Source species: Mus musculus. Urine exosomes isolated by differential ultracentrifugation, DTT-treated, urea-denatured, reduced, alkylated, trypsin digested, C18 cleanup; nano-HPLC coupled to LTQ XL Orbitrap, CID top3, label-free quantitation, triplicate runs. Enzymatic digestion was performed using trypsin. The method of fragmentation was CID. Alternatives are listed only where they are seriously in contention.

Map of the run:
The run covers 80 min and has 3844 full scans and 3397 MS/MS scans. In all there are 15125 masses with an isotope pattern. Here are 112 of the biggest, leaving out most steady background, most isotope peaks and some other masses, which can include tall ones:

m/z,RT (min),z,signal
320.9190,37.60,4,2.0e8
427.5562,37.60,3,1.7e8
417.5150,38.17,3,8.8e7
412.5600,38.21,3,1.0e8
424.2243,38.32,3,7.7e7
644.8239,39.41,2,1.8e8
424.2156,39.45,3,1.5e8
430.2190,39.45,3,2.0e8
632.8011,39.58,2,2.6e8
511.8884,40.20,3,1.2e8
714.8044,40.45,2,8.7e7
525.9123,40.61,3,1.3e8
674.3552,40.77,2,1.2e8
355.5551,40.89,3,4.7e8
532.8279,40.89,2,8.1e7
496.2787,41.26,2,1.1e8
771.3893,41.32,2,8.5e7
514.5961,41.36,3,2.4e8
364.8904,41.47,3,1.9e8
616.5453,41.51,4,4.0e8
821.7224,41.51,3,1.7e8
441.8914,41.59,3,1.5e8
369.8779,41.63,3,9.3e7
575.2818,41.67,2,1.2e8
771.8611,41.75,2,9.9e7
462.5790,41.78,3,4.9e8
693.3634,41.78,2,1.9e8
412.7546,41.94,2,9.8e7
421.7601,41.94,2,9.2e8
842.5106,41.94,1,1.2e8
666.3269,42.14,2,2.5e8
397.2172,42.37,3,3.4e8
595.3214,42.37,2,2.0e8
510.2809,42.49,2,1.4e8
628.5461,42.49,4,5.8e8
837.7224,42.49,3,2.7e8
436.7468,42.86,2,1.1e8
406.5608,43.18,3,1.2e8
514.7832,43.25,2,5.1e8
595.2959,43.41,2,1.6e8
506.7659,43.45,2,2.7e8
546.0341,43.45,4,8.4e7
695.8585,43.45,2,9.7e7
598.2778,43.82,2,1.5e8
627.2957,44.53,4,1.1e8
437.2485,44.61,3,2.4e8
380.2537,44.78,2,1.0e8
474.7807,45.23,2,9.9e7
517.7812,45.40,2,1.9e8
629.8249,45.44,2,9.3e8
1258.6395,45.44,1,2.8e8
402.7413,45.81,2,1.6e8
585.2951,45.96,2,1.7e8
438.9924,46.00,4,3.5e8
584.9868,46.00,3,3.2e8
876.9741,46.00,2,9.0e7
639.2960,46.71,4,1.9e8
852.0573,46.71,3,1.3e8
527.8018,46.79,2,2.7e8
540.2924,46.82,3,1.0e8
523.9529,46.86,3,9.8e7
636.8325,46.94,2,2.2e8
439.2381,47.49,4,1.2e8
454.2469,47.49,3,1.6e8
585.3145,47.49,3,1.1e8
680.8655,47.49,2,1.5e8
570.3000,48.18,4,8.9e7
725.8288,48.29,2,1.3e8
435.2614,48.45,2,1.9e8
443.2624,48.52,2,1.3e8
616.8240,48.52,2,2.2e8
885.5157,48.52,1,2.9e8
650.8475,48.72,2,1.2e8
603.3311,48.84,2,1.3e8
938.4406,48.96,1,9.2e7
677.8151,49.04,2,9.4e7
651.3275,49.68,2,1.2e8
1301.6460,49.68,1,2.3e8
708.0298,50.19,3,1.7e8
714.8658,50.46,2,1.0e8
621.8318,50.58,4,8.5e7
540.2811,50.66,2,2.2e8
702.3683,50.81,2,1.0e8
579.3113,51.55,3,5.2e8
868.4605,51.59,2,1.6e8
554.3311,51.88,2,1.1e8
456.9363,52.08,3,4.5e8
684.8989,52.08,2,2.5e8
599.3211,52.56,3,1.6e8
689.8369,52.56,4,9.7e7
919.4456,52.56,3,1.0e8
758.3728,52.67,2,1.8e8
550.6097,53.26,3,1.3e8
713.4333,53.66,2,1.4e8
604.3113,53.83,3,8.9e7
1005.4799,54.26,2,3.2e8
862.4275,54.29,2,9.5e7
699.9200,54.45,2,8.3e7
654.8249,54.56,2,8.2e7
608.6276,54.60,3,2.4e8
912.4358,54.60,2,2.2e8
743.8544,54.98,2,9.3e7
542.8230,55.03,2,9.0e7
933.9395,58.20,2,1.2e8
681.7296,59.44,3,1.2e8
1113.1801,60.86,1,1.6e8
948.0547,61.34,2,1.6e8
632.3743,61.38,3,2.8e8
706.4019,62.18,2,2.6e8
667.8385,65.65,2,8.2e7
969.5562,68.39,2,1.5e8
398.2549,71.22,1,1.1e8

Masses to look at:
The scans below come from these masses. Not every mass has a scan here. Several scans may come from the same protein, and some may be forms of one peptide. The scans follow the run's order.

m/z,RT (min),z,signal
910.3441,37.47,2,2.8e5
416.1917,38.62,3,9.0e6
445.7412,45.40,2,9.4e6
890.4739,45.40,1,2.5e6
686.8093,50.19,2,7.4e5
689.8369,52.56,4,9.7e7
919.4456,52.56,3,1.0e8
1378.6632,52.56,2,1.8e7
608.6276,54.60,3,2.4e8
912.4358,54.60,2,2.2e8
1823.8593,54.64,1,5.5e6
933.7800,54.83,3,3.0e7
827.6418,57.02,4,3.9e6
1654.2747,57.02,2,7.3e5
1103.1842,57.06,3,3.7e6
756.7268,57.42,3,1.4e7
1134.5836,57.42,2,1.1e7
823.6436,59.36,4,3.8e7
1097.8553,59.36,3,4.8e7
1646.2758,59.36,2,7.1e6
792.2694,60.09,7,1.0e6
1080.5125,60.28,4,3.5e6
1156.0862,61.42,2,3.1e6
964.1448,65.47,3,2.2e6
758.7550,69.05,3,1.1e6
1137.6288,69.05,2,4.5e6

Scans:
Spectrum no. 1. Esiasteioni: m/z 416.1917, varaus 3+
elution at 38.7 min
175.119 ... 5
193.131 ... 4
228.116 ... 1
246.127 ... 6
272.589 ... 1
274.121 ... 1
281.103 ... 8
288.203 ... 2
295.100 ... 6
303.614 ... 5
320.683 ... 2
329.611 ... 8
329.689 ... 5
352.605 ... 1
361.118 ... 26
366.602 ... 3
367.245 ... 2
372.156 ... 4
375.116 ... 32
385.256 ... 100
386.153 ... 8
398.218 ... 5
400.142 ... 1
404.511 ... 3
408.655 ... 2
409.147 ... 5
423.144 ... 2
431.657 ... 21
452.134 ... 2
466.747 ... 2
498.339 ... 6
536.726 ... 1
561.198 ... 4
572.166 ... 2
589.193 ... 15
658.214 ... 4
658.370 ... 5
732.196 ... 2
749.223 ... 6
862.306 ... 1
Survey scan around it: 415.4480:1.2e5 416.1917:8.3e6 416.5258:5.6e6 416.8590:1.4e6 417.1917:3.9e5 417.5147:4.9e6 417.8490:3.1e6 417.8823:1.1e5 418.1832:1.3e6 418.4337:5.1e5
Candidate peptides:
1. C(+39.99)GNHHC(+57.02)IPLR, probability 0.70
What each peak is: 175.119 -> y1+, 288.203 -> y2+, 385.256 -> y3+, 193.131 -> y3++, 498.339 -> y4+, 658.370 -> y5+, 329.689 -> y5++, 398.218 -> y6++, 466.747 -> y7++, 452.134 -> b4+, 589.193 -> b5+, 295.100 -> b5++, 749.223 -> b6+, 375.116 -> b6++, 862.306 -> b7+, 431.657 -> b7++, 536.726 -> b9++, 367.245 -> y3-H2O+, 572.166 -> b5-NH3+, 732.196 -> b6-NH3+, 366.602 -> b6-NH3++, 423.144 -> b7-NH3++, 561.198 -> a5+, 246.127 -> C(+57.02)I-CO internal, 274.121 -> C(+57.02)I internal

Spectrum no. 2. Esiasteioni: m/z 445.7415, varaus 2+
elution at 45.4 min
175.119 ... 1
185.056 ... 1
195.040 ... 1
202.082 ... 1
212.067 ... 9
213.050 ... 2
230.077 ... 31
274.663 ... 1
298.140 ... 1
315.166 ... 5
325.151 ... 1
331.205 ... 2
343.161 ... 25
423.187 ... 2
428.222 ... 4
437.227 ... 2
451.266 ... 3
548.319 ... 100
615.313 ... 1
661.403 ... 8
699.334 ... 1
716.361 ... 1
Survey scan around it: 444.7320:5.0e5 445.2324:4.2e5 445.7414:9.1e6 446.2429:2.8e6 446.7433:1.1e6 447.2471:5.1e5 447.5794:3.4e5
Candidate peptides:
1. DNIPYLR, probability 0.95
What each peak is: 175.119 -> y1+, 451.266 -> y3+, 548.319 -> y4+, 274.663 -> y4++, 661.403 -> y5+, 331.205 -> y5++, 230.077 -> b2+, 343.161 -> b3+, 716.361 -> b6+, 212.067 -> b2-H2O+, 213.050 -> b2-NH3+, 325.151 -> b3-H2O+, 423.187 -> b4-NH3+, 699.334 -> b6-NH3+, 202.082 -> a2+, 315.166 -> a3+, 437.227 -> precursor-NH3++

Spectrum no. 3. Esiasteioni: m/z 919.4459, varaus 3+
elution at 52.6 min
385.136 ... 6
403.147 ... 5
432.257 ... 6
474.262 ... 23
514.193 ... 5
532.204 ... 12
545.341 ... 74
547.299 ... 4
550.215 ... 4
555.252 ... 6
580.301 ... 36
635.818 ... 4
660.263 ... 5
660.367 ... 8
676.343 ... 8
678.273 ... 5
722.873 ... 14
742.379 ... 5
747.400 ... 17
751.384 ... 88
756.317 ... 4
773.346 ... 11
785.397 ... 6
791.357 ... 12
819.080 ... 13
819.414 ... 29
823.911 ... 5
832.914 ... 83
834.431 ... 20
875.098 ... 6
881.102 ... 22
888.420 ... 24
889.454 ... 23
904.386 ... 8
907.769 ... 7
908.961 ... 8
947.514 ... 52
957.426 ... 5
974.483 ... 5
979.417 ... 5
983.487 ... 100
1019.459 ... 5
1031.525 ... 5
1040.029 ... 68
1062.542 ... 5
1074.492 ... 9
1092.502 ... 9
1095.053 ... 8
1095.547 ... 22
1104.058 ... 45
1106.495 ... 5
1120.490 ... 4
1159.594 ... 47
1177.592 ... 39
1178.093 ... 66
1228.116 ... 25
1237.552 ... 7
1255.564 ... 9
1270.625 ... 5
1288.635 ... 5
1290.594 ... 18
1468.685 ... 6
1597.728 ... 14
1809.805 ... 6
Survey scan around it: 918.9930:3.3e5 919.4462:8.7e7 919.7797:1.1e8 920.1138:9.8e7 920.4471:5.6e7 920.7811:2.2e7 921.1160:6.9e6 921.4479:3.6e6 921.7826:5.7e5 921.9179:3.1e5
Candidate peptides:
1. DGETFQLMGLYGREPDLSSDIKER, probability 0.99
What each peak is: 432.257 -> y3+, 545.341 -> y4+, 660.367 -> y5+, 747.400 -> y6+, 834.431 -> y7+, 947.514 -> y8+, 474.262 -> y8++, 1062.542 -> y9+, 1159.594 -> y10+, 580.301 -> y10++, 1288.635 -> y11+, 722.873 -> y12++, 751.384 -> y13++, 832.914 -> y14++, 889.454 -> y15++, 983.487 -> y17++, 1040.029 -> y18++, 1104.058 -> y19++, 1177.592 -> y20++, 1228.116 -> y21++, 819.080 -> y21+++, 881.102 -> y23+++, 403.147 -> b4+, 550.215 -> b5+, 678.273 -> b6+, 791.357 -> b7+, 979.417 -> b9+, 1092.502 -> b10+, 1255.564 -> b11+, 1468.685 -> b13+, 1597.728 -> b14+, 1809.805 -> b16+, 1106.495 -> b20++, 1270.625 -> y11-H2O+, 635.818 -> y11-H2O++, 742.379 -> y13-H2O++, 823.911 -> y14-H2O++, 908.961 -> y16-H2O++, 974.483 -> y17-H2O++, 1031.525 -> y18-NH3++, 1095.053 -> y19-H2O++, 1095.547 -> y19-NH3++, 385.136 -> b4-H2O+, 532.204 -> b5-H2O+, 660.263 -> b6-H2O+, 773.346 -> b7-H2O+, 904.386 -> b8-H2O+, 1074.492 -> b10-H2O+, 1237.552 -> b11-H2O+, 819.414 -> y21+++ 13C, 1178.093 -> y20++ 13C

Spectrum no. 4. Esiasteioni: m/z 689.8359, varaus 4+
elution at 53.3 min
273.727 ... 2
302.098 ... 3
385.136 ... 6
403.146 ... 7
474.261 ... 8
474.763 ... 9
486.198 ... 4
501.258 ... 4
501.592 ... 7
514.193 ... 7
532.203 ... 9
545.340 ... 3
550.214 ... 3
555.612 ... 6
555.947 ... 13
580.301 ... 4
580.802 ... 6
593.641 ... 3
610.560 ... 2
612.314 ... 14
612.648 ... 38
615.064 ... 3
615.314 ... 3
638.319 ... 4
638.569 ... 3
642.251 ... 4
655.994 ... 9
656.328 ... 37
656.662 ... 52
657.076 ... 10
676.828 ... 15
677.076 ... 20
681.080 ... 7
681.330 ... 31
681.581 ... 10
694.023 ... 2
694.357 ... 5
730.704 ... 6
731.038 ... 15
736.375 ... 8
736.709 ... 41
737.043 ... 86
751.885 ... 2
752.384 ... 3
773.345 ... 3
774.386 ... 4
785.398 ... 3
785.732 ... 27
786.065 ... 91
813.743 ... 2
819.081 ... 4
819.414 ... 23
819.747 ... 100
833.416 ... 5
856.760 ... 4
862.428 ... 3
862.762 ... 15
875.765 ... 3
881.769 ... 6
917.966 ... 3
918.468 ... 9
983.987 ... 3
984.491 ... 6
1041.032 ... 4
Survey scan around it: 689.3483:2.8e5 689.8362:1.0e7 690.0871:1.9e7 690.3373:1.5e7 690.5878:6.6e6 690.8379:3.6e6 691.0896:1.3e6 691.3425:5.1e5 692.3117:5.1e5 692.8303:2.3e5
Same neutral mass as scan 3, in a different charge state. Shared peaks include scan 3's b4+, b5+, y4+, y8++, y10++ and y21+++.
Candidate peptides:
1. DGETFQLMGLYGREPDLSSDIKER, probability 0.90
What each peak is: 545.340 -> y4+, 474.261 -> y8++, 580.301 -> y10++, 501.258 -> y13+++, 555.612 -> y14+++, 917.966 -> y16++, 612.314 -> y16+++, 655.994 -> y17+++, 736.375 -> y19+++, 785.398 -> y20+++, 819.081 -> y21+++, 302.098 -> b3+, 403.146 -> b4+, 550.214 -> b5+, 385.136 -> b4-H2O+, 532.203 -> b5-H2O+, 773.345 -> b7-H2O+, 501.592 -> y13+++ 13C

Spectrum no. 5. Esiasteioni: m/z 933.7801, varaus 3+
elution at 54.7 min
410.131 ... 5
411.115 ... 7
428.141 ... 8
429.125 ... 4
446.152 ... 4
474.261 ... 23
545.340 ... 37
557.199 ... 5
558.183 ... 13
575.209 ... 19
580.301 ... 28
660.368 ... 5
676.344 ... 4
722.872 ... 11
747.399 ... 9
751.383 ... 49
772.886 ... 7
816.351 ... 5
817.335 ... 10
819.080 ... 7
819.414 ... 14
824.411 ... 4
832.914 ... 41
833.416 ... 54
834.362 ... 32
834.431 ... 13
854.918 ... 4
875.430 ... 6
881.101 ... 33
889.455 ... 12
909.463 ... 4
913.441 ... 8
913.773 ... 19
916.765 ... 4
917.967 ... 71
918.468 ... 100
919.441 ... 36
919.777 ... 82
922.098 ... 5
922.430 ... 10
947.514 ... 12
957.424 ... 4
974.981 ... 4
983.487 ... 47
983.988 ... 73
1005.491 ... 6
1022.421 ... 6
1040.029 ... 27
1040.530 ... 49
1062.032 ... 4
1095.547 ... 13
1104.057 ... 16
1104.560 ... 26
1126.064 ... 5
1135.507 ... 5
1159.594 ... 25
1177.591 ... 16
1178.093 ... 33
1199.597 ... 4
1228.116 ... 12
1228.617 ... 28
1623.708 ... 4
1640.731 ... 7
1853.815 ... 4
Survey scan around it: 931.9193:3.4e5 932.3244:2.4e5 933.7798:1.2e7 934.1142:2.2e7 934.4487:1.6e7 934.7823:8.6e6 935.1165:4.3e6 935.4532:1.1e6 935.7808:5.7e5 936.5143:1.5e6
Candidate peptides:
1. (+43.01)-DGETFQLMGLYGREPDLSSDIKER, probability 0.30
What each peak is: 545.340 -> y4+, 660.368 -> y5+, 747.399 -> y6+, 834.431 -> y7+, 947.514 -> y8+, 474.261 -> y8++, 1159.594 -> y10+, 580.301 -> y10++, 722.872 -> y12++, 751.383 -> y13++, 832.914 -> y14++, 889.455 -> y15++, 917.967 -> y16++, 983.487 -> y17++, 1040.029 -> y18++, 1104.057 -> y19++, 1177.591 -> y20++, 1228.116 -> y21++, 819.080 -> y21+++, 881.101 -> y23+++, 446.152 -> b4+, 834.362 -> b7+, 1022.421 -> b9+, 1135.507 -> b10+, 1640.731 -> b14+, 974.981 -> y17-NH3++, 1095.547 -> y19-NH3++, 428.141 -> b4-H2O+, 575.209 -> b5-H2O+, 816.351 -> b7-H2O+, 817.335 -> b7-NH3+, 1623.708 -> b14-NH3+, 819.414 -> y21+++ 13C, 833.416 -> y14++ 13C, 918.468 -> y16++ 13C, 983.988 -> y17++ 13C, 1040.530 -> y18++ 13C, 1104.560 -> y19++ 13C, 1178.093 -> y20++ 13C, 1228.617 -> y21++ 13C

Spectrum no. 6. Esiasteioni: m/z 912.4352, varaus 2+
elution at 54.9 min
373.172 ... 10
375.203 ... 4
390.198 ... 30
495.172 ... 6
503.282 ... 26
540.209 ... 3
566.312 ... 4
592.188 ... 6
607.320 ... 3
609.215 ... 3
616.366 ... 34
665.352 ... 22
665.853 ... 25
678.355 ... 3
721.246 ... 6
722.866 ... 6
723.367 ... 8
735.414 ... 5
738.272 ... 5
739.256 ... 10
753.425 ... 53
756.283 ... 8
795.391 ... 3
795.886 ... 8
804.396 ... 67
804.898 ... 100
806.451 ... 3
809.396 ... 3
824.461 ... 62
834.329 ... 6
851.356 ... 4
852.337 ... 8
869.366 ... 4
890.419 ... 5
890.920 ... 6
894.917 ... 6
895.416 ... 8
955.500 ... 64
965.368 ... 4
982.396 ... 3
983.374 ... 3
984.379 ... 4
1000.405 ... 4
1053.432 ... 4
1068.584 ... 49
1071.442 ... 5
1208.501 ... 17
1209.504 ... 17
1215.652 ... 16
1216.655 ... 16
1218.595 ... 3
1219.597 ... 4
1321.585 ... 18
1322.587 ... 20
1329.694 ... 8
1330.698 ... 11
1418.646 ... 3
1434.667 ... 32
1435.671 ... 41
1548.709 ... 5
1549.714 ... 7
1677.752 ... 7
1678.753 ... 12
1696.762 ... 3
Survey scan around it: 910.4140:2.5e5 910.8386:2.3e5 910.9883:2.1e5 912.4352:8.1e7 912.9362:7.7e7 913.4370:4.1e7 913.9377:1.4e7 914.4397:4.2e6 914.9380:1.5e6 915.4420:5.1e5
Candidate peptides:
1. TDYDNFLMAHLINEK, probability 0.99
What each peak is: 390.198 -> y3+, 503.282 -> y4+, 616.366 -> y5+, 753.425 -> y6+, 824.461 -> y7+, 955.500 -> y8+, 1068.584 -> y9+, 1215.652 -> y10+, 1329.694 -> y11+, 665.352 -> y11++, 722.866 -> y12++, 804.396 -> y13++, 495.172 -> b4+, 609.215 -> b5+, 756.283 -> b6+, 869.366 -> b7+, 1000.405 -> b8+, 1071.442 -> b9+, 1208.501 -> b10+, 1321.585 -> b11+, 1434.667 -> b12+, 1548.709 -> b13+, 1677.752 -> b14+, 373.172 -> y3-NH3+, 735.414 -> y6-H2O+, 806.451 -> y7-H2O+, 795.391 -> y13-H2O++, 795.886 -> y13-NH3++, 592.188 -> b5-NH3+, 738.272 -> b6-H2O+, 739.256 -> b6-NH3+, 851.356 -> b7-H2O+, 852.337 -> b7-NH3+, 982.396 -> b8-H2O+, 983.374 -> b8-NH3+, 1053.432 -> b9-H2O+, 375.203 -> NFL internal, 540.209 -> YDNF internal, 665.853 -> y11++ 13C, 723.367 -> y12++ 13C, 804.898 -> y13++ 13C, 984.379 -> b8-NH3+ 13C, 1209.504 -> b10+ 13C, 1216.655 -> y10+ 13C, 1322.587 -> b11+ 13C, 1330.698 -> y11+ 13C, 1435.671 -> b12+ 13C, 1549.714 -> b13+ 13C, 1678.753 -> b14+ 13C

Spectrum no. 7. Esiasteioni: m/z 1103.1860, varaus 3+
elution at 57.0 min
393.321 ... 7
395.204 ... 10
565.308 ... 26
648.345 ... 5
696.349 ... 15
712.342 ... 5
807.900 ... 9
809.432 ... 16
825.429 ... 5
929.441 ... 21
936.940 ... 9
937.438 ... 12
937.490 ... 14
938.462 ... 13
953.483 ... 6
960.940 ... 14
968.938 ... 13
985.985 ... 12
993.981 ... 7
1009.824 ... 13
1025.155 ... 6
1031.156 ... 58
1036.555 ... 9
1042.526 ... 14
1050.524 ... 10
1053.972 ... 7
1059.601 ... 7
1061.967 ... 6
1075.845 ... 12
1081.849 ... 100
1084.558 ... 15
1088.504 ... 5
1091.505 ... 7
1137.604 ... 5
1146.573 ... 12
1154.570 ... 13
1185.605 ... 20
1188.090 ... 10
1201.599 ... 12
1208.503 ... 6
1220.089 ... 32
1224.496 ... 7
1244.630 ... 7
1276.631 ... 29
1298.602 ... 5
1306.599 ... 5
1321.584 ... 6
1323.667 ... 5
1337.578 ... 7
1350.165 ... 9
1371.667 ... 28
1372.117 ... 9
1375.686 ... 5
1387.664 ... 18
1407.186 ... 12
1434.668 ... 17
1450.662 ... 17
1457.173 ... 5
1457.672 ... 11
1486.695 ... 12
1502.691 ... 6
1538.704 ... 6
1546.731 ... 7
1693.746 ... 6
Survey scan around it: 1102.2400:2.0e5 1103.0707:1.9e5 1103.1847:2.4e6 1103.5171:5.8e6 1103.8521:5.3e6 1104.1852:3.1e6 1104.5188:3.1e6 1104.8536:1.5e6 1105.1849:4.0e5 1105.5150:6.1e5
Candidate peptides:
1. TDYDNFLM(+15.99)AHLINEKDGETFQLMGLYGR, probability 0.95
What each peak is: 395.204 -> y3+, 565.308 -> y5+, 696.349 -> y6+, 809.432 -> y7+, 937.490 -> y8+, 1084.558 -> y9+, 1185.605 -> y10+, 1371.667 -> y12+, 1486.695 -> y13+, 807.900 -> y14++, 929.441 -> y16++, 985.985 -> y17++, 1042.526 -> y18++, 1146.573 -> y20++, 1220.089 -> y21++, 1276.631 -> y22++, 1350.165 -> y23++, 1407.186 -> y24++, 1031.156 -> y26+++, 1224.496 -> b10+, 1337.578 -> b11+, 1450.662 -> b12+, 1693.746 -> b14+, 968.938 -> b16++, 1061.967 -> b18++, 1306.599 -> b22++, 1372.117 -> b23++, 1457.173 -> b25++, 1538.704 -> b26++, 1188.090 -> y21-CH4SO++, 1244.630 -> y22-CH4SO++, 1081.849 -> precursor-CH4SO+++, 1457.672 -> b25++ 13C

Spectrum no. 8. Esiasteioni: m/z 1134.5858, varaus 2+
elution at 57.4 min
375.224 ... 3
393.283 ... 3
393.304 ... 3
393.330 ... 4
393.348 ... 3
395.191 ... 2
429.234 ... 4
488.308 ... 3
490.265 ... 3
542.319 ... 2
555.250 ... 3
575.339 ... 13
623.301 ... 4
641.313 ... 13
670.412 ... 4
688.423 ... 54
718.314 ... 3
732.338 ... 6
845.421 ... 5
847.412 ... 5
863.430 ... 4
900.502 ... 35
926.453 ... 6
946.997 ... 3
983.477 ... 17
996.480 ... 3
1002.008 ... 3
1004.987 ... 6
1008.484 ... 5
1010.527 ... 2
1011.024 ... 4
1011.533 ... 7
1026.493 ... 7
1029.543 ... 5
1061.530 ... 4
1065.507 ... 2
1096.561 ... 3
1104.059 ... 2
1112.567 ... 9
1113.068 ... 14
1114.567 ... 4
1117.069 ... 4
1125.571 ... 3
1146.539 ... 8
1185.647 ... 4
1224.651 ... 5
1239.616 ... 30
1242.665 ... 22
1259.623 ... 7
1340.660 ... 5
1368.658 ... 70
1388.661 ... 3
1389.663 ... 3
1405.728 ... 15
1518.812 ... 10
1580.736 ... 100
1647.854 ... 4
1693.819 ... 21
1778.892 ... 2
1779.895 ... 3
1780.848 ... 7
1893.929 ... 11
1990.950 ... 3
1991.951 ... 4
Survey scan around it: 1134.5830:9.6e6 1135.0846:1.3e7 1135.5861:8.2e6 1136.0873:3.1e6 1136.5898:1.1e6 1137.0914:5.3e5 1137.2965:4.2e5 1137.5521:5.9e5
Candidate peptides:
1. TFQLMELYGREPDLSLDIK, probability 0.99
What each peak is: 375.224 -> y3+, 488.308 -> y4+, 575.339 -> y5+, 688.423 -> y6+, 900.502 -> y8+, 1029.543 -> y9+, 1185.647 -> y10+, 1242.665 -> y11+, 1405.728 -> y12+, 1518.812 -> y13+, 1647.854 -> y14+, 1778.892 -> y15+, 1010.527 -> y17++, 490.265 -> b4+, 863.430 -> b7+, 1026.493 -> b8+, 1239.616 -> b10+, 1368.658 -> b11+, 1580.736 -> b13+, 1693.819 -> b14+, 847.412 -> b14++, 1780.848 -> b15+, 1893.929 -> b16+, 1004.987 -> b17++, 1061.530 -> b18++, 670.412 -> y6-H2O+, 1011.533 -> y9-H2O+, 1224.651 -> y11-H2O+, 1002.008 -> y17-NH3++, 732.338 -> b6-H2O+, 845.421 -> b7-H2O+, 1008.484 -> b8-H2O+, 1065.507 -> b9-H2O+, 1990.950 -> b17-H2O+, 1991.951 -> b17-NH3+, 996.480 -> b17-NH3++, 1340.660 -> a11+, 1125.571 -> precursor-H2O++, 429.234 -> DLSL internal, 641.313 -> PDLSLD internal, 1011.024 -> y17++ 13C, 1779.895 -> y15+ 13C

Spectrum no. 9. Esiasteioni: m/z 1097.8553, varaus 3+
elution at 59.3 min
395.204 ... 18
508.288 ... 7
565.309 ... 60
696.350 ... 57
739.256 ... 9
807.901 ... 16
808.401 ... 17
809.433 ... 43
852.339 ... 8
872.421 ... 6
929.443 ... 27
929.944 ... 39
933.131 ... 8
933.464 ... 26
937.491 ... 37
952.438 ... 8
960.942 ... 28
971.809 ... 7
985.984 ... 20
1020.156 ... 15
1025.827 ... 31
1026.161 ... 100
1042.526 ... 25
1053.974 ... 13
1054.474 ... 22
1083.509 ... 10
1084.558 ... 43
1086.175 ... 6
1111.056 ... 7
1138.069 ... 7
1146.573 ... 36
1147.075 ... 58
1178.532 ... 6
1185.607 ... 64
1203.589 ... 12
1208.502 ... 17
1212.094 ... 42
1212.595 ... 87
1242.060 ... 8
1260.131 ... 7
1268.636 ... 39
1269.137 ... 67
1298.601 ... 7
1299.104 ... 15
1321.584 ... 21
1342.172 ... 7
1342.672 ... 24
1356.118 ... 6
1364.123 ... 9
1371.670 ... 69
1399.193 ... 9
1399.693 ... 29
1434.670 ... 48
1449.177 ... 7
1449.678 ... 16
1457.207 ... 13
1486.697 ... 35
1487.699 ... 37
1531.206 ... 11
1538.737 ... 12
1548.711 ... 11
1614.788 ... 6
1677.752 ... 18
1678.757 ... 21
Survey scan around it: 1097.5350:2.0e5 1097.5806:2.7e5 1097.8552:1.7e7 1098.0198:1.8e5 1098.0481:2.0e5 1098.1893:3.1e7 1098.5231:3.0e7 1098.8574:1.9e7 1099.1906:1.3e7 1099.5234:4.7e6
Against scan 7, this peptide measures about 15.99 Da lighter. Recurring here: scan 7's y10+, y12+, y13+, y14++, y16++, y17++, y18++ and y20++. Shifted by that mass, divided by the ion's charge: scan 7's b10+ to 1208.502, b11+ to 1321.584, b12+ to 1434.670, b14+ to 1677.752, b16++ to 960.942.
Candidate peptides:
1. TDYDNFLMAHLINEKDGETFQLMGLYGR, probability 0.99
What each peak is: 395.204 -> y3+, 508.288 -> y4+, 565.309 -> y5+, 696.350 -> y6+, 809.433 -> y7+, 937.491 -> y8+, 1084.558 -> y9+, 1185.607 -> y10+, 1371.670 -> y12+, 1486.697 -> y13+, 1614.788 -> y14+, 807.901 -> y14++, 872.421 -> y15++, 929.443 -> y16++, 985.984 -> y17++, 1042.526 -> y18++, 1111.056 -> y19++, 1146.573 -> y20++, 1212.094 -> y21++, 1268.636 -> y22++, 1342.172 -> y23++, 1399.193 -> y24++, 1025.827 -> y26+++, 1208.502 -> b10+, 1321.584 -> b11+, 1434.670 -> b12+, 1548.711 -> b13+, 1677.752 -> b14+, 960.942 -> b16++, 1053.974 -> b18++, 1242.060 -> b21++, 1298.601 -> b22++, 1364.123 -> b23++, 1449.177 -> b25++, 1138.069 -> y20-NH3++, 1203.589 -> y21-NH3++, 1260.131 -> y22-NH3++, 739.256 -> b6-NH3+, 852.339 -> b7-NH3+, 952.438 -> b16-NH3++, 808.401 -> y14++ 13C, 929.944 -> y16++ 13C, 1026.161 -> y26+++ 13C, 1054.474 -> b18++ 13C, 1147.075 -> y20++ 13C, 1212.595 -> y21++ 13C, 1269.137 -> y22++ 13C, 1299.104 -> b22++ 13C, 1449.678 -> b25++ 13C, 1487.699 -> y13+ 13C, 1678.757 -> b14+ 13C

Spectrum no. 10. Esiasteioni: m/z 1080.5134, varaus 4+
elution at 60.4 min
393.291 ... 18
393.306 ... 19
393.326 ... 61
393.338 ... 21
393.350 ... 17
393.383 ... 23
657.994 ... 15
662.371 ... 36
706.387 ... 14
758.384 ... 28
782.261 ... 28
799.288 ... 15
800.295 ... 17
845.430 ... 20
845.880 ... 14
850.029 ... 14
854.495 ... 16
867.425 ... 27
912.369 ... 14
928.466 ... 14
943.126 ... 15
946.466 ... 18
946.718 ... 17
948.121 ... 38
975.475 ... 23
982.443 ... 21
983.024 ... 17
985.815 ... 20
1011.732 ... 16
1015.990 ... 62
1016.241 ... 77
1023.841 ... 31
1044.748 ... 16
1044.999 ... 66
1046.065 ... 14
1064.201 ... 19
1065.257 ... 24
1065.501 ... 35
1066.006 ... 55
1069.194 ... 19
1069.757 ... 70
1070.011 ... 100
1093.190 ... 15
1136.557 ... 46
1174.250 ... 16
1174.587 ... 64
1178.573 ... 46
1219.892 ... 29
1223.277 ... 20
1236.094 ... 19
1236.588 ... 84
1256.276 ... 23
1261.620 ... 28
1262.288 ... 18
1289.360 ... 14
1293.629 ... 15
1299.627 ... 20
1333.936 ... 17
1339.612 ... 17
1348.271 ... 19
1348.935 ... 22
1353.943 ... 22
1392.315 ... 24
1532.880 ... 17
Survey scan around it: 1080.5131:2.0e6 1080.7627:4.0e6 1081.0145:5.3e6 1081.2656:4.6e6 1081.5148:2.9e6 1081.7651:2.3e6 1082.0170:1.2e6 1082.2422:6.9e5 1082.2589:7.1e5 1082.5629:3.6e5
Candidate peptides: unknown

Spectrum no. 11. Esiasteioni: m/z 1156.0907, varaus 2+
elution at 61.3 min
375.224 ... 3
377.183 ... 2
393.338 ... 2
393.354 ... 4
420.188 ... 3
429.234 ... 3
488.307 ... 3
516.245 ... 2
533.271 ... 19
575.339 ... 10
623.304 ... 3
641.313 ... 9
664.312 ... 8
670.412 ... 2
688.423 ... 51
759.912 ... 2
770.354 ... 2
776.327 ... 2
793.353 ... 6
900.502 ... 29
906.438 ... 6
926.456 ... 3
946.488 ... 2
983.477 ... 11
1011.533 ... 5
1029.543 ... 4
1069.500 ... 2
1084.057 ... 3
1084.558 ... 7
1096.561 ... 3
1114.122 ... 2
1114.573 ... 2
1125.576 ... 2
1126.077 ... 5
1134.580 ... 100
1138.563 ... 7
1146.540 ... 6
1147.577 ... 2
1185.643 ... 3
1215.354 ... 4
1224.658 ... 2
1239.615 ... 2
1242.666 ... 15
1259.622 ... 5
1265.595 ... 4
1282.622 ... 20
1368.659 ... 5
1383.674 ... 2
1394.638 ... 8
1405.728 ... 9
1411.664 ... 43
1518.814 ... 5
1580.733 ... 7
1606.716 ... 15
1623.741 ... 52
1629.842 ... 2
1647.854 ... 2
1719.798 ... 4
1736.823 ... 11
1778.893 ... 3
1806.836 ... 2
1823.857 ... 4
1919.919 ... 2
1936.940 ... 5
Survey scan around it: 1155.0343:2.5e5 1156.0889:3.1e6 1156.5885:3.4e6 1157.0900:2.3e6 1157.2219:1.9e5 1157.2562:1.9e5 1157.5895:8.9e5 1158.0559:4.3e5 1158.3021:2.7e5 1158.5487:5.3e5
Compared with scan 8, this peptide measures about 43.01 Da heavier. Recurring here: that scan's y8+, y9+, y10+, y11+, y12+, y13+, y14+ and y15+. Shifted by that mass: that scan's b4+ to 533.271, b7+ to 906.438, b8+ to 1069.500, b10+ to 1282.622, b11+ to 1411.664.
Candidate peptides:
1. (+43.01)-TFQLMELYGREPDLSLDIK, probability 0.85
What each peak is: 375.224 -> y3+, 488.307 -> y4+, 575.339 -> y5+, 688.423 -> y6+, 900.502 -> y8+, 1029.543 -> y9+, 1185.643 -> y10+, 1242.666 -> y11+, 1405.728 -> y12+, 1518.814 -> y13+, 759.912 -> y13++, 1647.854 -> y14+, 1778.893 -> y15+, 946.488 -> y16++, 1084.057 -> y18++, 420.188 -> b3+, 533.271 -> b4+, 664.312 -> b5+, 793.353 -> b6+, 906.438 -> b7+, 1069.500 -> b8+, 1282.622 -> b10+, 1411.664 -> b11+, 1623.741 -> b13+, 1736.823 -> b14+, 1823.857 -> b15+, 1936.940 -> b16+, 670.412 -> y6-H2O+, 1011.533 -> y9-H2O+, 1224.658 -> y11-H2O+, 1629.842 -> y14-H2O+, 516.245 -> b4-NH3+, 776.327 -> b6-NH3+, 1265.595 -> b10-NH3+, 1394.638 -> b11-NH3+, 1606.716 -> b13-NH3+, 1719.798 -> b14-NH3+, 1806.836 -> b15-NH3+, 1919.919 -> b16-NH3+, 1383.674 -> a11+, 1147.577 -> precursor-NH3++, 429.234 -> DLSL internal, 641.313 -> PDLSLD internal, 1084.558 -> y18++ 13C

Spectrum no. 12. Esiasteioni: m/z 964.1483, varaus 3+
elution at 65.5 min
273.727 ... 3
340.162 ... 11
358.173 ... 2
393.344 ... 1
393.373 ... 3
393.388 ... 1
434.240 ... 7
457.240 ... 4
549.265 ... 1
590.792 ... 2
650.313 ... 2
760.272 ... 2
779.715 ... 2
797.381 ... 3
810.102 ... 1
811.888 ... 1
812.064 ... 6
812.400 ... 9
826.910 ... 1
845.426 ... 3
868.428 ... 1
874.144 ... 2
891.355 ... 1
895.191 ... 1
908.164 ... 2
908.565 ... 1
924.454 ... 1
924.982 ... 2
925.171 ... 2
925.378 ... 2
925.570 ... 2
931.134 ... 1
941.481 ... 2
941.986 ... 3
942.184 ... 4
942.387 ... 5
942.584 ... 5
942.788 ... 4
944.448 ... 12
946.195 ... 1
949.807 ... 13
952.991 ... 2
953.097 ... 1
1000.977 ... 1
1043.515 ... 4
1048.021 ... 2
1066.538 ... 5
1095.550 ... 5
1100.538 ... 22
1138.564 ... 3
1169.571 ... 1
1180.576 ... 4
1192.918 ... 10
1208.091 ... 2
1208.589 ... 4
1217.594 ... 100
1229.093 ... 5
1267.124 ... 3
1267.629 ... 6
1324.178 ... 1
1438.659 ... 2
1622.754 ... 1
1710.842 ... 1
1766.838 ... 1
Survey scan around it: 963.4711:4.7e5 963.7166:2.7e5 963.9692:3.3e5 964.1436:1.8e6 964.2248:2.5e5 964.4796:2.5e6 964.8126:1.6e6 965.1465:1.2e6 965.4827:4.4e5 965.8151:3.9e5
Candidate peptides:
1. (+43.01)-GGSLVPHPFGISLFEEHVFFTDWTK, probability 0.35
What each peak is: 434.240 -> y3+, 549.265 -> y4+, 650.313 -> y5+, 797.381 -> y6+, 944.448 -> y7+, 1043.515 -> y8+, 1180.576 -> y9+, 590.792 -> y9++, 1438.659 -> y11+, 1100.538 -> y18++, 1217.594 -> y20++, 1267.124 -> y21++, 358.173 -> b4+, 457.240 -> b5+, 1710.842 -> b16+, 924.454 -> b17++, 1229.093 -> b22++, 1208.589 -> y20-H2O++, 340.162 -> b4-H2O+, 1267.629 -> y21++ 13C

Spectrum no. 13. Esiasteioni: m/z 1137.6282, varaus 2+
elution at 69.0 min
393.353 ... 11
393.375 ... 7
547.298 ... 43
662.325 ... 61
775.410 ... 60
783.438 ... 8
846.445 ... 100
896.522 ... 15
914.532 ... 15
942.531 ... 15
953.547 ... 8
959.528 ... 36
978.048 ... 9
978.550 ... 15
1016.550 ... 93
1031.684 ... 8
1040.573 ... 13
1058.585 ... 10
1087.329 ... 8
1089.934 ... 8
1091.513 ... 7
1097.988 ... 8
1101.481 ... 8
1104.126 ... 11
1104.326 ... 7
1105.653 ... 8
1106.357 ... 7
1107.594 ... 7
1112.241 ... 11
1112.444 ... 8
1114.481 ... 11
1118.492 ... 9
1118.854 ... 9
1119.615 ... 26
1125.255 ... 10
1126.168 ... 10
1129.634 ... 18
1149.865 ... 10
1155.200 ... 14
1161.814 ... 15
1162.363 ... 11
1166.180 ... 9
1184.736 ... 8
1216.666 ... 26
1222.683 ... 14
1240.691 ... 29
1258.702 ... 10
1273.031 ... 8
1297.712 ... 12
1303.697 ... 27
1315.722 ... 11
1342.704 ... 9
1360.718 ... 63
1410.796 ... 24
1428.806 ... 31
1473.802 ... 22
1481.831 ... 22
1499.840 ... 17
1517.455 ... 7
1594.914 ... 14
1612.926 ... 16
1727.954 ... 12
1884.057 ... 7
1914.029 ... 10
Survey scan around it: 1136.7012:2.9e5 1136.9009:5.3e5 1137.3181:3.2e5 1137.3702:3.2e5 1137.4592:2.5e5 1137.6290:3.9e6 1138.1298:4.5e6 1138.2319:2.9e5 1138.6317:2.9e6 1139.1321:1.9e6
Candidate peptides:
1. TAFAPLSLLGSSLGLALDWVSR, probability 0.99
What each peak is: 547.298 -> y4+, 662.325 -> y5+, 775.410 -> y6+, 846.445 -> y7+, 959.528 -> y8+, 1016.550 -> y9+, 1129.634 -> y10+, 1216.666 -> y11+, 1303.697 -> y12+, 1360.718 -> y13+, 1473.802 -> y14+, 1884.057 -> y18+, 942.531 -> y18++, 978.048 -> y19++, 914.532 -> b9+, 1058.585 -> b11+, 1258.702 -> b13+, 1315.722 -> b14+, 1428.806 -> b15+, 1499.840 -> b16+, 1612.926 -> b17+, 1727.954 -> b18+, 1914.029 -> b19+, 1342.704 -> y13-H2O+, 783.438 -> b8-H2O+, 896.522 -> b9-H2O+, 953.547 -> b10-H2O+, 1040.573 -> b11-H2O+, 1240.691 -> b13-H2O+, 1297.712 -> b14-H2O+, 1410.796 -> b15-H2O+, 1481.831 -> b16-H2O+, 1594.914 -> b17-H2O+, 978.550 -> y19++ 13C

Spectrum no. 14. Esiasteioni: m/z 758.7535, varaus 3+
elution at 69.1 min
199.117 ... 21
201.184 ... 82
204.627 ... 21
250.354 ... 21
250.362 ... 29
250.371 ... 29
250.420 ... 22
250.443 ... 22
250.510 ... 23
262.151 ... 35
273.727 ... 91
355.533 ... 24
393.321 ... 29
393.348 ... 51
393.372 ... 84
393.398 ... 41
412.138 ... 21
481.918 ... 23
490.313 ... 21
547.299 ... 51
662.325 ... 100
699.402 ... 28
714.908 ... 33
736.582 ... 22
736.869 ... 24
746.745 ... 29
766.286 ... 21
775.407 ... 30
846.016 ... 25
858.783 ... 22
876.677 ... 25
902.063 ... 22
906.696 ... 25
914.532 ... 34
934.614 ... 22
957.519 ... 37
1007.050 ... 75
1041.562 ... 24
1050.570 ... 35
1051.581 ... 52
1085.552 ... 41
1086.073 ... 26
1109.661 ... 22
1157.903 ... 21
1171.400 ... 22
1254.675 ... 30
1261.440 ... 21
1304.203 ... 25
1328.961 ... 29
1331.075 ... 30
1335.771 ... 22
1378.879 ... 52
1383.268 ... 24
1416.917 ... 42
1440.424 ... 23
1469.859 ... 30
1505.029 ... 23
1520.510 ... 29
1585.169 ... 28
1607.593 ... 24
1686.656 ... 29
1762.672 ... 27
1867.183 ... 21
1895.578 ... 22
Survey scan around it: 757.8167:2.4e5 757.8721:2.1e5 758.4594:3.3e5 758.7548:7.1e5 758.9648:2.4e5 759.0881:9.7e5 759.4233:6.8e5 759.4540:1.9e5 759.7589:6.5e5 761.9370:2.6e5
The same neutral mass as scan 13, in a different charge state and at about the same time. The peaks in common include scan 13's b9+, y4+, y5+ and y6+.
Candidate peptides:
1. TAFAPLSLLGSSLGLALDWVSR, probability 0.90
What each peak is: 262.151 -> y2+, 547.299 -> y4+, 662.325 -> y5+, 775.407 -> y6+, 1051.581 -> y20++, 914.532 -> b9+

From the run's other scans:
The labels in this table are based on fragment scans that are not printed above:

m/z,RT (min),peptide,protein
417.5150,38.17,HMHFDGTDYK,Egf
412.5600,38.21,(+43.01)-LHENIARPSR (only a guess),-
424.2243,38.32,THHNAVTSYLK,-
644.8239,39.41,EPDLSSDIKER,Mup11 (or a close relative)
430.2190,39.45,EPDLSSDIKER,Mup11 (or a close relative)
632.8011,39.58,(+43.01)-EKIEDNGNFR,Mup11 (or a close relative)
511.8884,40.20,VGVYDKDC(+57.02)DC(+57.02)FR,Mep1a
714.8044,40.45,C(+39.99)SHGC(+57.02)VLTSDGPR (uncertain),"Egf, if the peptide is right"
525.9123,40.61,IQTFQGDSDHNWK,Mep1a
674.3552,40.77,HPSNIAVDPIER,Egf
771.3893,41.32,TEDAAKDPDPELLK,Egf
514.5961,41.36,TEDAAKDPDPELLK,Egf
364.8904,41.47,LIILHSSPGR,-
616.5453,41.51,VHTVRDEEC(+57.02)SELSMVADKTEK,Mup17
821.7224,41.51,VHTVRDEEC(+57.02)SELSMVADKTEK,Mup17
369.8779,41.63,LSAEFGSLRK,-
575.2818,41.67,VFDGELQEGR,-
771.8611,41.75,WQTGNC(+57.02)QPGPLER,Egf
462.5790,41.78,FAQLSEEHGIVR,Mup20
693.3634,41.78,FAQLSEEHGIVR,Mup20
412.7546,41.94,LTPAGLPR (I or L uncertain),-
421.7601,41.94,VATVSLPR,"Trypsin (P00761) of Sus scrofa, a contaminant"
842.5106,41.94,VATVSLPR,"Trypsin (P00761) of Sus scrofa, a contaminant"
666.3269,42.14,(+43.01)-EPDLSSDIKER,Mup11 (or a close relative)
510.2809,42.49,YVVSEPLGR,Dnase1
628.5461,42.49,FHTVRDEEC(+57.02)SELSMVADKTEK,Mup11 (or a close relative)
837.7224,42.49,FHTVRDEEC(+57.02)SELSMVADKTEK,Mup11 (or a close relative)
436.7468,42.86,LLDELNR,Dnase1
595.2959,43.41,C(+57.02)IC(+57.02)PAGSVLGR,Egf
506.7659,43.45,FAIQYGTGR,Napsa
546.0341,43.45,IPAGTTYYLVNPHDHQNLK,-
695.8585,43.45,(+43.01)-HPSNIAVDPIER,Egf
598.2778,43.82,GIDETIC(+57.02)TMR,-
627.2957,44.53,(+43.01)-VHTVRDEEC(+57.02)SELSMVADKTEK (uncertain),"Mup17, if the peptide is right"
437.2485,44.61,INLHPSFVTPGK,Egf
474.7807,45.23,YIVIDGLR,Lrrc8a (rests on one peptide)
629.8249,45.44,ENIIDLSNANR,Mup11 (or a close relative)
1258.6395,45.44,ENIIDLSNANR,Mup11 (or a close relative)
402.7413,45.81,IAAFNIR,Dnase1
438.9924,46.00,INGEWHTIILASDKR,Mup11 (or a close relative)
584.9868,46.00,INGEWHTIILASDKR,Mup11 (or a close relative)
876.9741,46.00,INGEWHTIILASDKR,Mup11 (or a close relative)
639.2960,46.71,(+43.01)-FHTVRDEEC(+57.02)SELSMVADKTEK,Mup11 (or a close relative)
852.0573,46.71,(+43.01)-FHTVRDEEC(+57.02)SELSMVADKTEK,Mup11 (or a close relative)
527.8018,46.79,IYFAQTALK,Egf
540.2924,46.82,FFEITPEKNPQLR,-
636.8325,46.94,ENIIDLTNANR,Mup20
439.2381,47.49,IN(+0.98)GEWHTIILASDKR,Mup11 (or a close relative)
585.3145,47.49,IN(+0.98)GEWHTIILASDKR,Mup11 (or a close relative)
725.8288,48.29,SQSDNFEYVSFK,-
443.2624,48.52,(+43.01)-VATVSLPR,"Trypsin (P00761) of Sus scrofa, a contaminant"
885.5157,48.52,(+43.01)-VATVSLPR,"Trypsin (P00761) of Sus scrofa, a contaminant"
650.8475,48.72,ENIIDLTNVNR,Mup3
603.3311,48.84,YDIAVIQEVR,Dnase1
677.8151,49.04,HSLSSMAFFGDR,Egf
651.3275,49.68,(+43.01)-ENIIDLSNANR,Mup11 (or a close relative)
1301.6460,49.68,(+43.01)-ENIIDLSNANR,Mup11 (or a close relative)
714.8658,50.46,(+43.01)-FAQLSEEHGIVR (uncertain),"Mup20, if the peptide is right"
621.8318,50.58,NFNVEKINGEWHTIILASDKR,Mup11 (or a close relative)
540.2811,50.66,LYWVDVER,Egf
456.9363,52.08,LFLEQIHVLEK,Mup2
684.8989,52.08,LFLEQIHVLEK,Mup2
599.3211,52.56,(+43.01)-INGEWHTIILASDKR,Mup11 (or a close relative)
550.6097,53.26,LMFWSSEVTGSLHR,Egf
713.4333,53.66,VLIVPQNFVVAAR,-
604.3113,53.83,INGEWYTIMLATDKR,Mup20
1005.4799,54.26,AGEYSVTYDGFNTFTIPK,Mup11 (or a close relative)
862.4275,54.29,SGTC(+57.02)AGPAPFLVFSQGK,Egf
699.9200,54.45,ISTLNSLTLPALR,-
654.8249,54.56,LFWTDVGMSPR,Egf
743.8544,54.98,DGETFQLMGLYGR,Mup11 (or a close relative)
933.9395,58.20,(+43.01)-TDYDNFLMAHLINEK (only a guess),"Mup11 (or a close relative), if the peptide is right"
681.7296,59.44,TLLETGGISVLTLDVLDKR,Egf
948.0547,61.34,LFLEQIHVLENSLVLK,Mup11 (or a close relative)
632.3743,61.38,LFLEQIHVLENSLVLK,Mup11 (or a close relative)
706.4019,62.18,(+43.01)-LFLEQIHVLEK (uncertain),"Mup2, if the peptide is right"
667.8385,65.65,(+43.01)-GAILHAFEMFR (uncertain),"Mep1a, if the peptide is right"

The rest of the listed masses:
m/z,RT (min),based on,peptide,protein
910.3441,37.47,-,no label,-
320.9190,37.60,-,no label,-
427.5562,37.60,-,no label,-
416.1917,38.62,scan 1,C(+39.99)GNHHC(+57.02)IPLR (uncertain),"Lrp2, if the peptide is right"
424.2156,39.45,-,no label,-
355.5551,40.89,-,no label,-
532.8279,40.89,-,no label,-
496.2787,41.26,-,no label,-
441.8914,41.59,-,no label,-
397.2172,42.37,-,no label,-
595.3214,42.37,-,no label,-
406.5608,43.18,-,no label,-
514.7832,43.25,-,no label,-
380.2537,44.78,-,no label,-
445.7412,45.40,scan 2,DNIPYLR,Lrp2
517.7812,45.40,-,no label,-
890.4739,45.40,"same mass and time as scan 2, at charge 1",DNIPYLR,Lrp2
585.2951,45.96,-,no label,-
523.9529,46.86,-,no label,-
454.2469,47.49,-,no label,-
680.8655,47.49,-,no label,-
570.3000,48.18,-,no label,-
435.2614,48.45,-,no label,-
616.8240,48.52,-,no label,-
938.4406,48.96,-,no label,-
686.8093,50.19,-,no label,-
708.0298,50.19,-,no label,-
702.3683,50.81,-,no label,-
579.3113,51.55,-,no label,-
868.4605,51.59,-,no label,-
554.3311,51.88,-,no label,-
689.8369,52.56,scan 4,DGETFQLMGLYGREPDLSSDIKER,Mup11 (or a close relative)
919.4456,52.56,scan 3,DGETFQLMGLYGREPDLSSDIKER,Mup11 (or a close relative)
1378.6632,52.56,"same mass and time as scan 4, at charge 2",DGETFQLMGLYGREPDLSSDIKER,Mup11 (or a close relative)
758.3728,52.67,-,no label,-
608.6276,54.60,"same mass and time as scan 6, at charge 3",TDYDNFLMAHLINEK,Mup11 (or a close relative)
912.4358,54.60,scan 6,TDYDNFLMAHLINEK,Mup11 (or a close relative)
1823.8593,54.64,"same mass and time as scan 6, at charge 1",TDYDNFLMAHLINEK,Mup11 (or a close relative)
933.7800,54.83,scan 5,(+43.01)-DGETFQLMGLYGREPDLSSDIKER (only a guess),"Mup11 (or a close relative), if the peptide is right"
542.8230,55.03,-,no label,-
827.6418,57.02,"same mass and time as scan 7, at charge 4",TDYDNFLM(+15.99)AHLINEKDGETFQLMGLYGR,Mup11 (or a close relative)
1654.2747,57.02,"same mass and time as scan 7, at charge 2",TDYDNFLM(+15.99)AHLINEKDGETFQLMGLYGR,Mup11 (or a close relative)
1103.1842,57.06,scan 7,TDYDNFLM(+15.99)AHLINEKDGETFQLMGLYGR,Mup11 (or a close relative)
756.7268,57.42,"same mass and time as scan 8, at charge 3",TFQLMELYGREPDLSLDIK,Mup3
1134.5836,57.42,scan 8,TFQLMELYGREPDLSLDIK,Mup3
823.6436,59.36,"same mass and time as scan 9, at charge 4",TDYDNFLMAHLINEKDGETFQLMGLYGR,Mup11 (or a close relative)
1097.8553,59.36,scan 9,TDYDNFLMAHLINEKDGETFQLMGLYGR,Mup11 (or a close relative)
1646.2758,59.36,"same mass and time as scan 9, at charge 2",TDYDNFLMAHLINEKDGETFQLMGLYGR,Mup11 (or a close relative)
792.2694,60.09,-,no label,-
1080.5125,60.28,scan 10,no label,-
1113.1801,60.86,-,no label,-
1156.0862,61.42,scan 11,(+43.01)-TFQLMELYGREPDLSLDIK,Mup3
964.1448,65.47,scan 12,(+43.01)-GGSLVPHPFGISLFEEHVFFTDWTK (only a guess),"Lrp2, if the peptide is right"
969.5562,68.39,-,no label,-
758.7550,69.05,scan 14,TAFAPLSLLGSSLGLALDWVSR,Lrp2
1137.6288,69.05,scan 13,TAFAPLSLLGSSLGLALDWVSR,Lrp2
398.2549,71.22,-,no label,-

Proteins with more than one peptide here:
- Scans 2, 13 and 14: 2 peptides of Low-density lipoprotein receptor-related protein 2 (Lrp2, A2ARV4). These scans cover residues 1813-1834 and 2000-2006 of its 4660 residues. Scans 1 and 12 may belong here too.
- Scans 3, 4, 6, 7 and 9: 3 peptides of Major urinary protein 11 (Mup11, P04938). These scans cover residues 114-152 of its 181 residues. Each could also come from a close relative. Scan 5 may belong here too.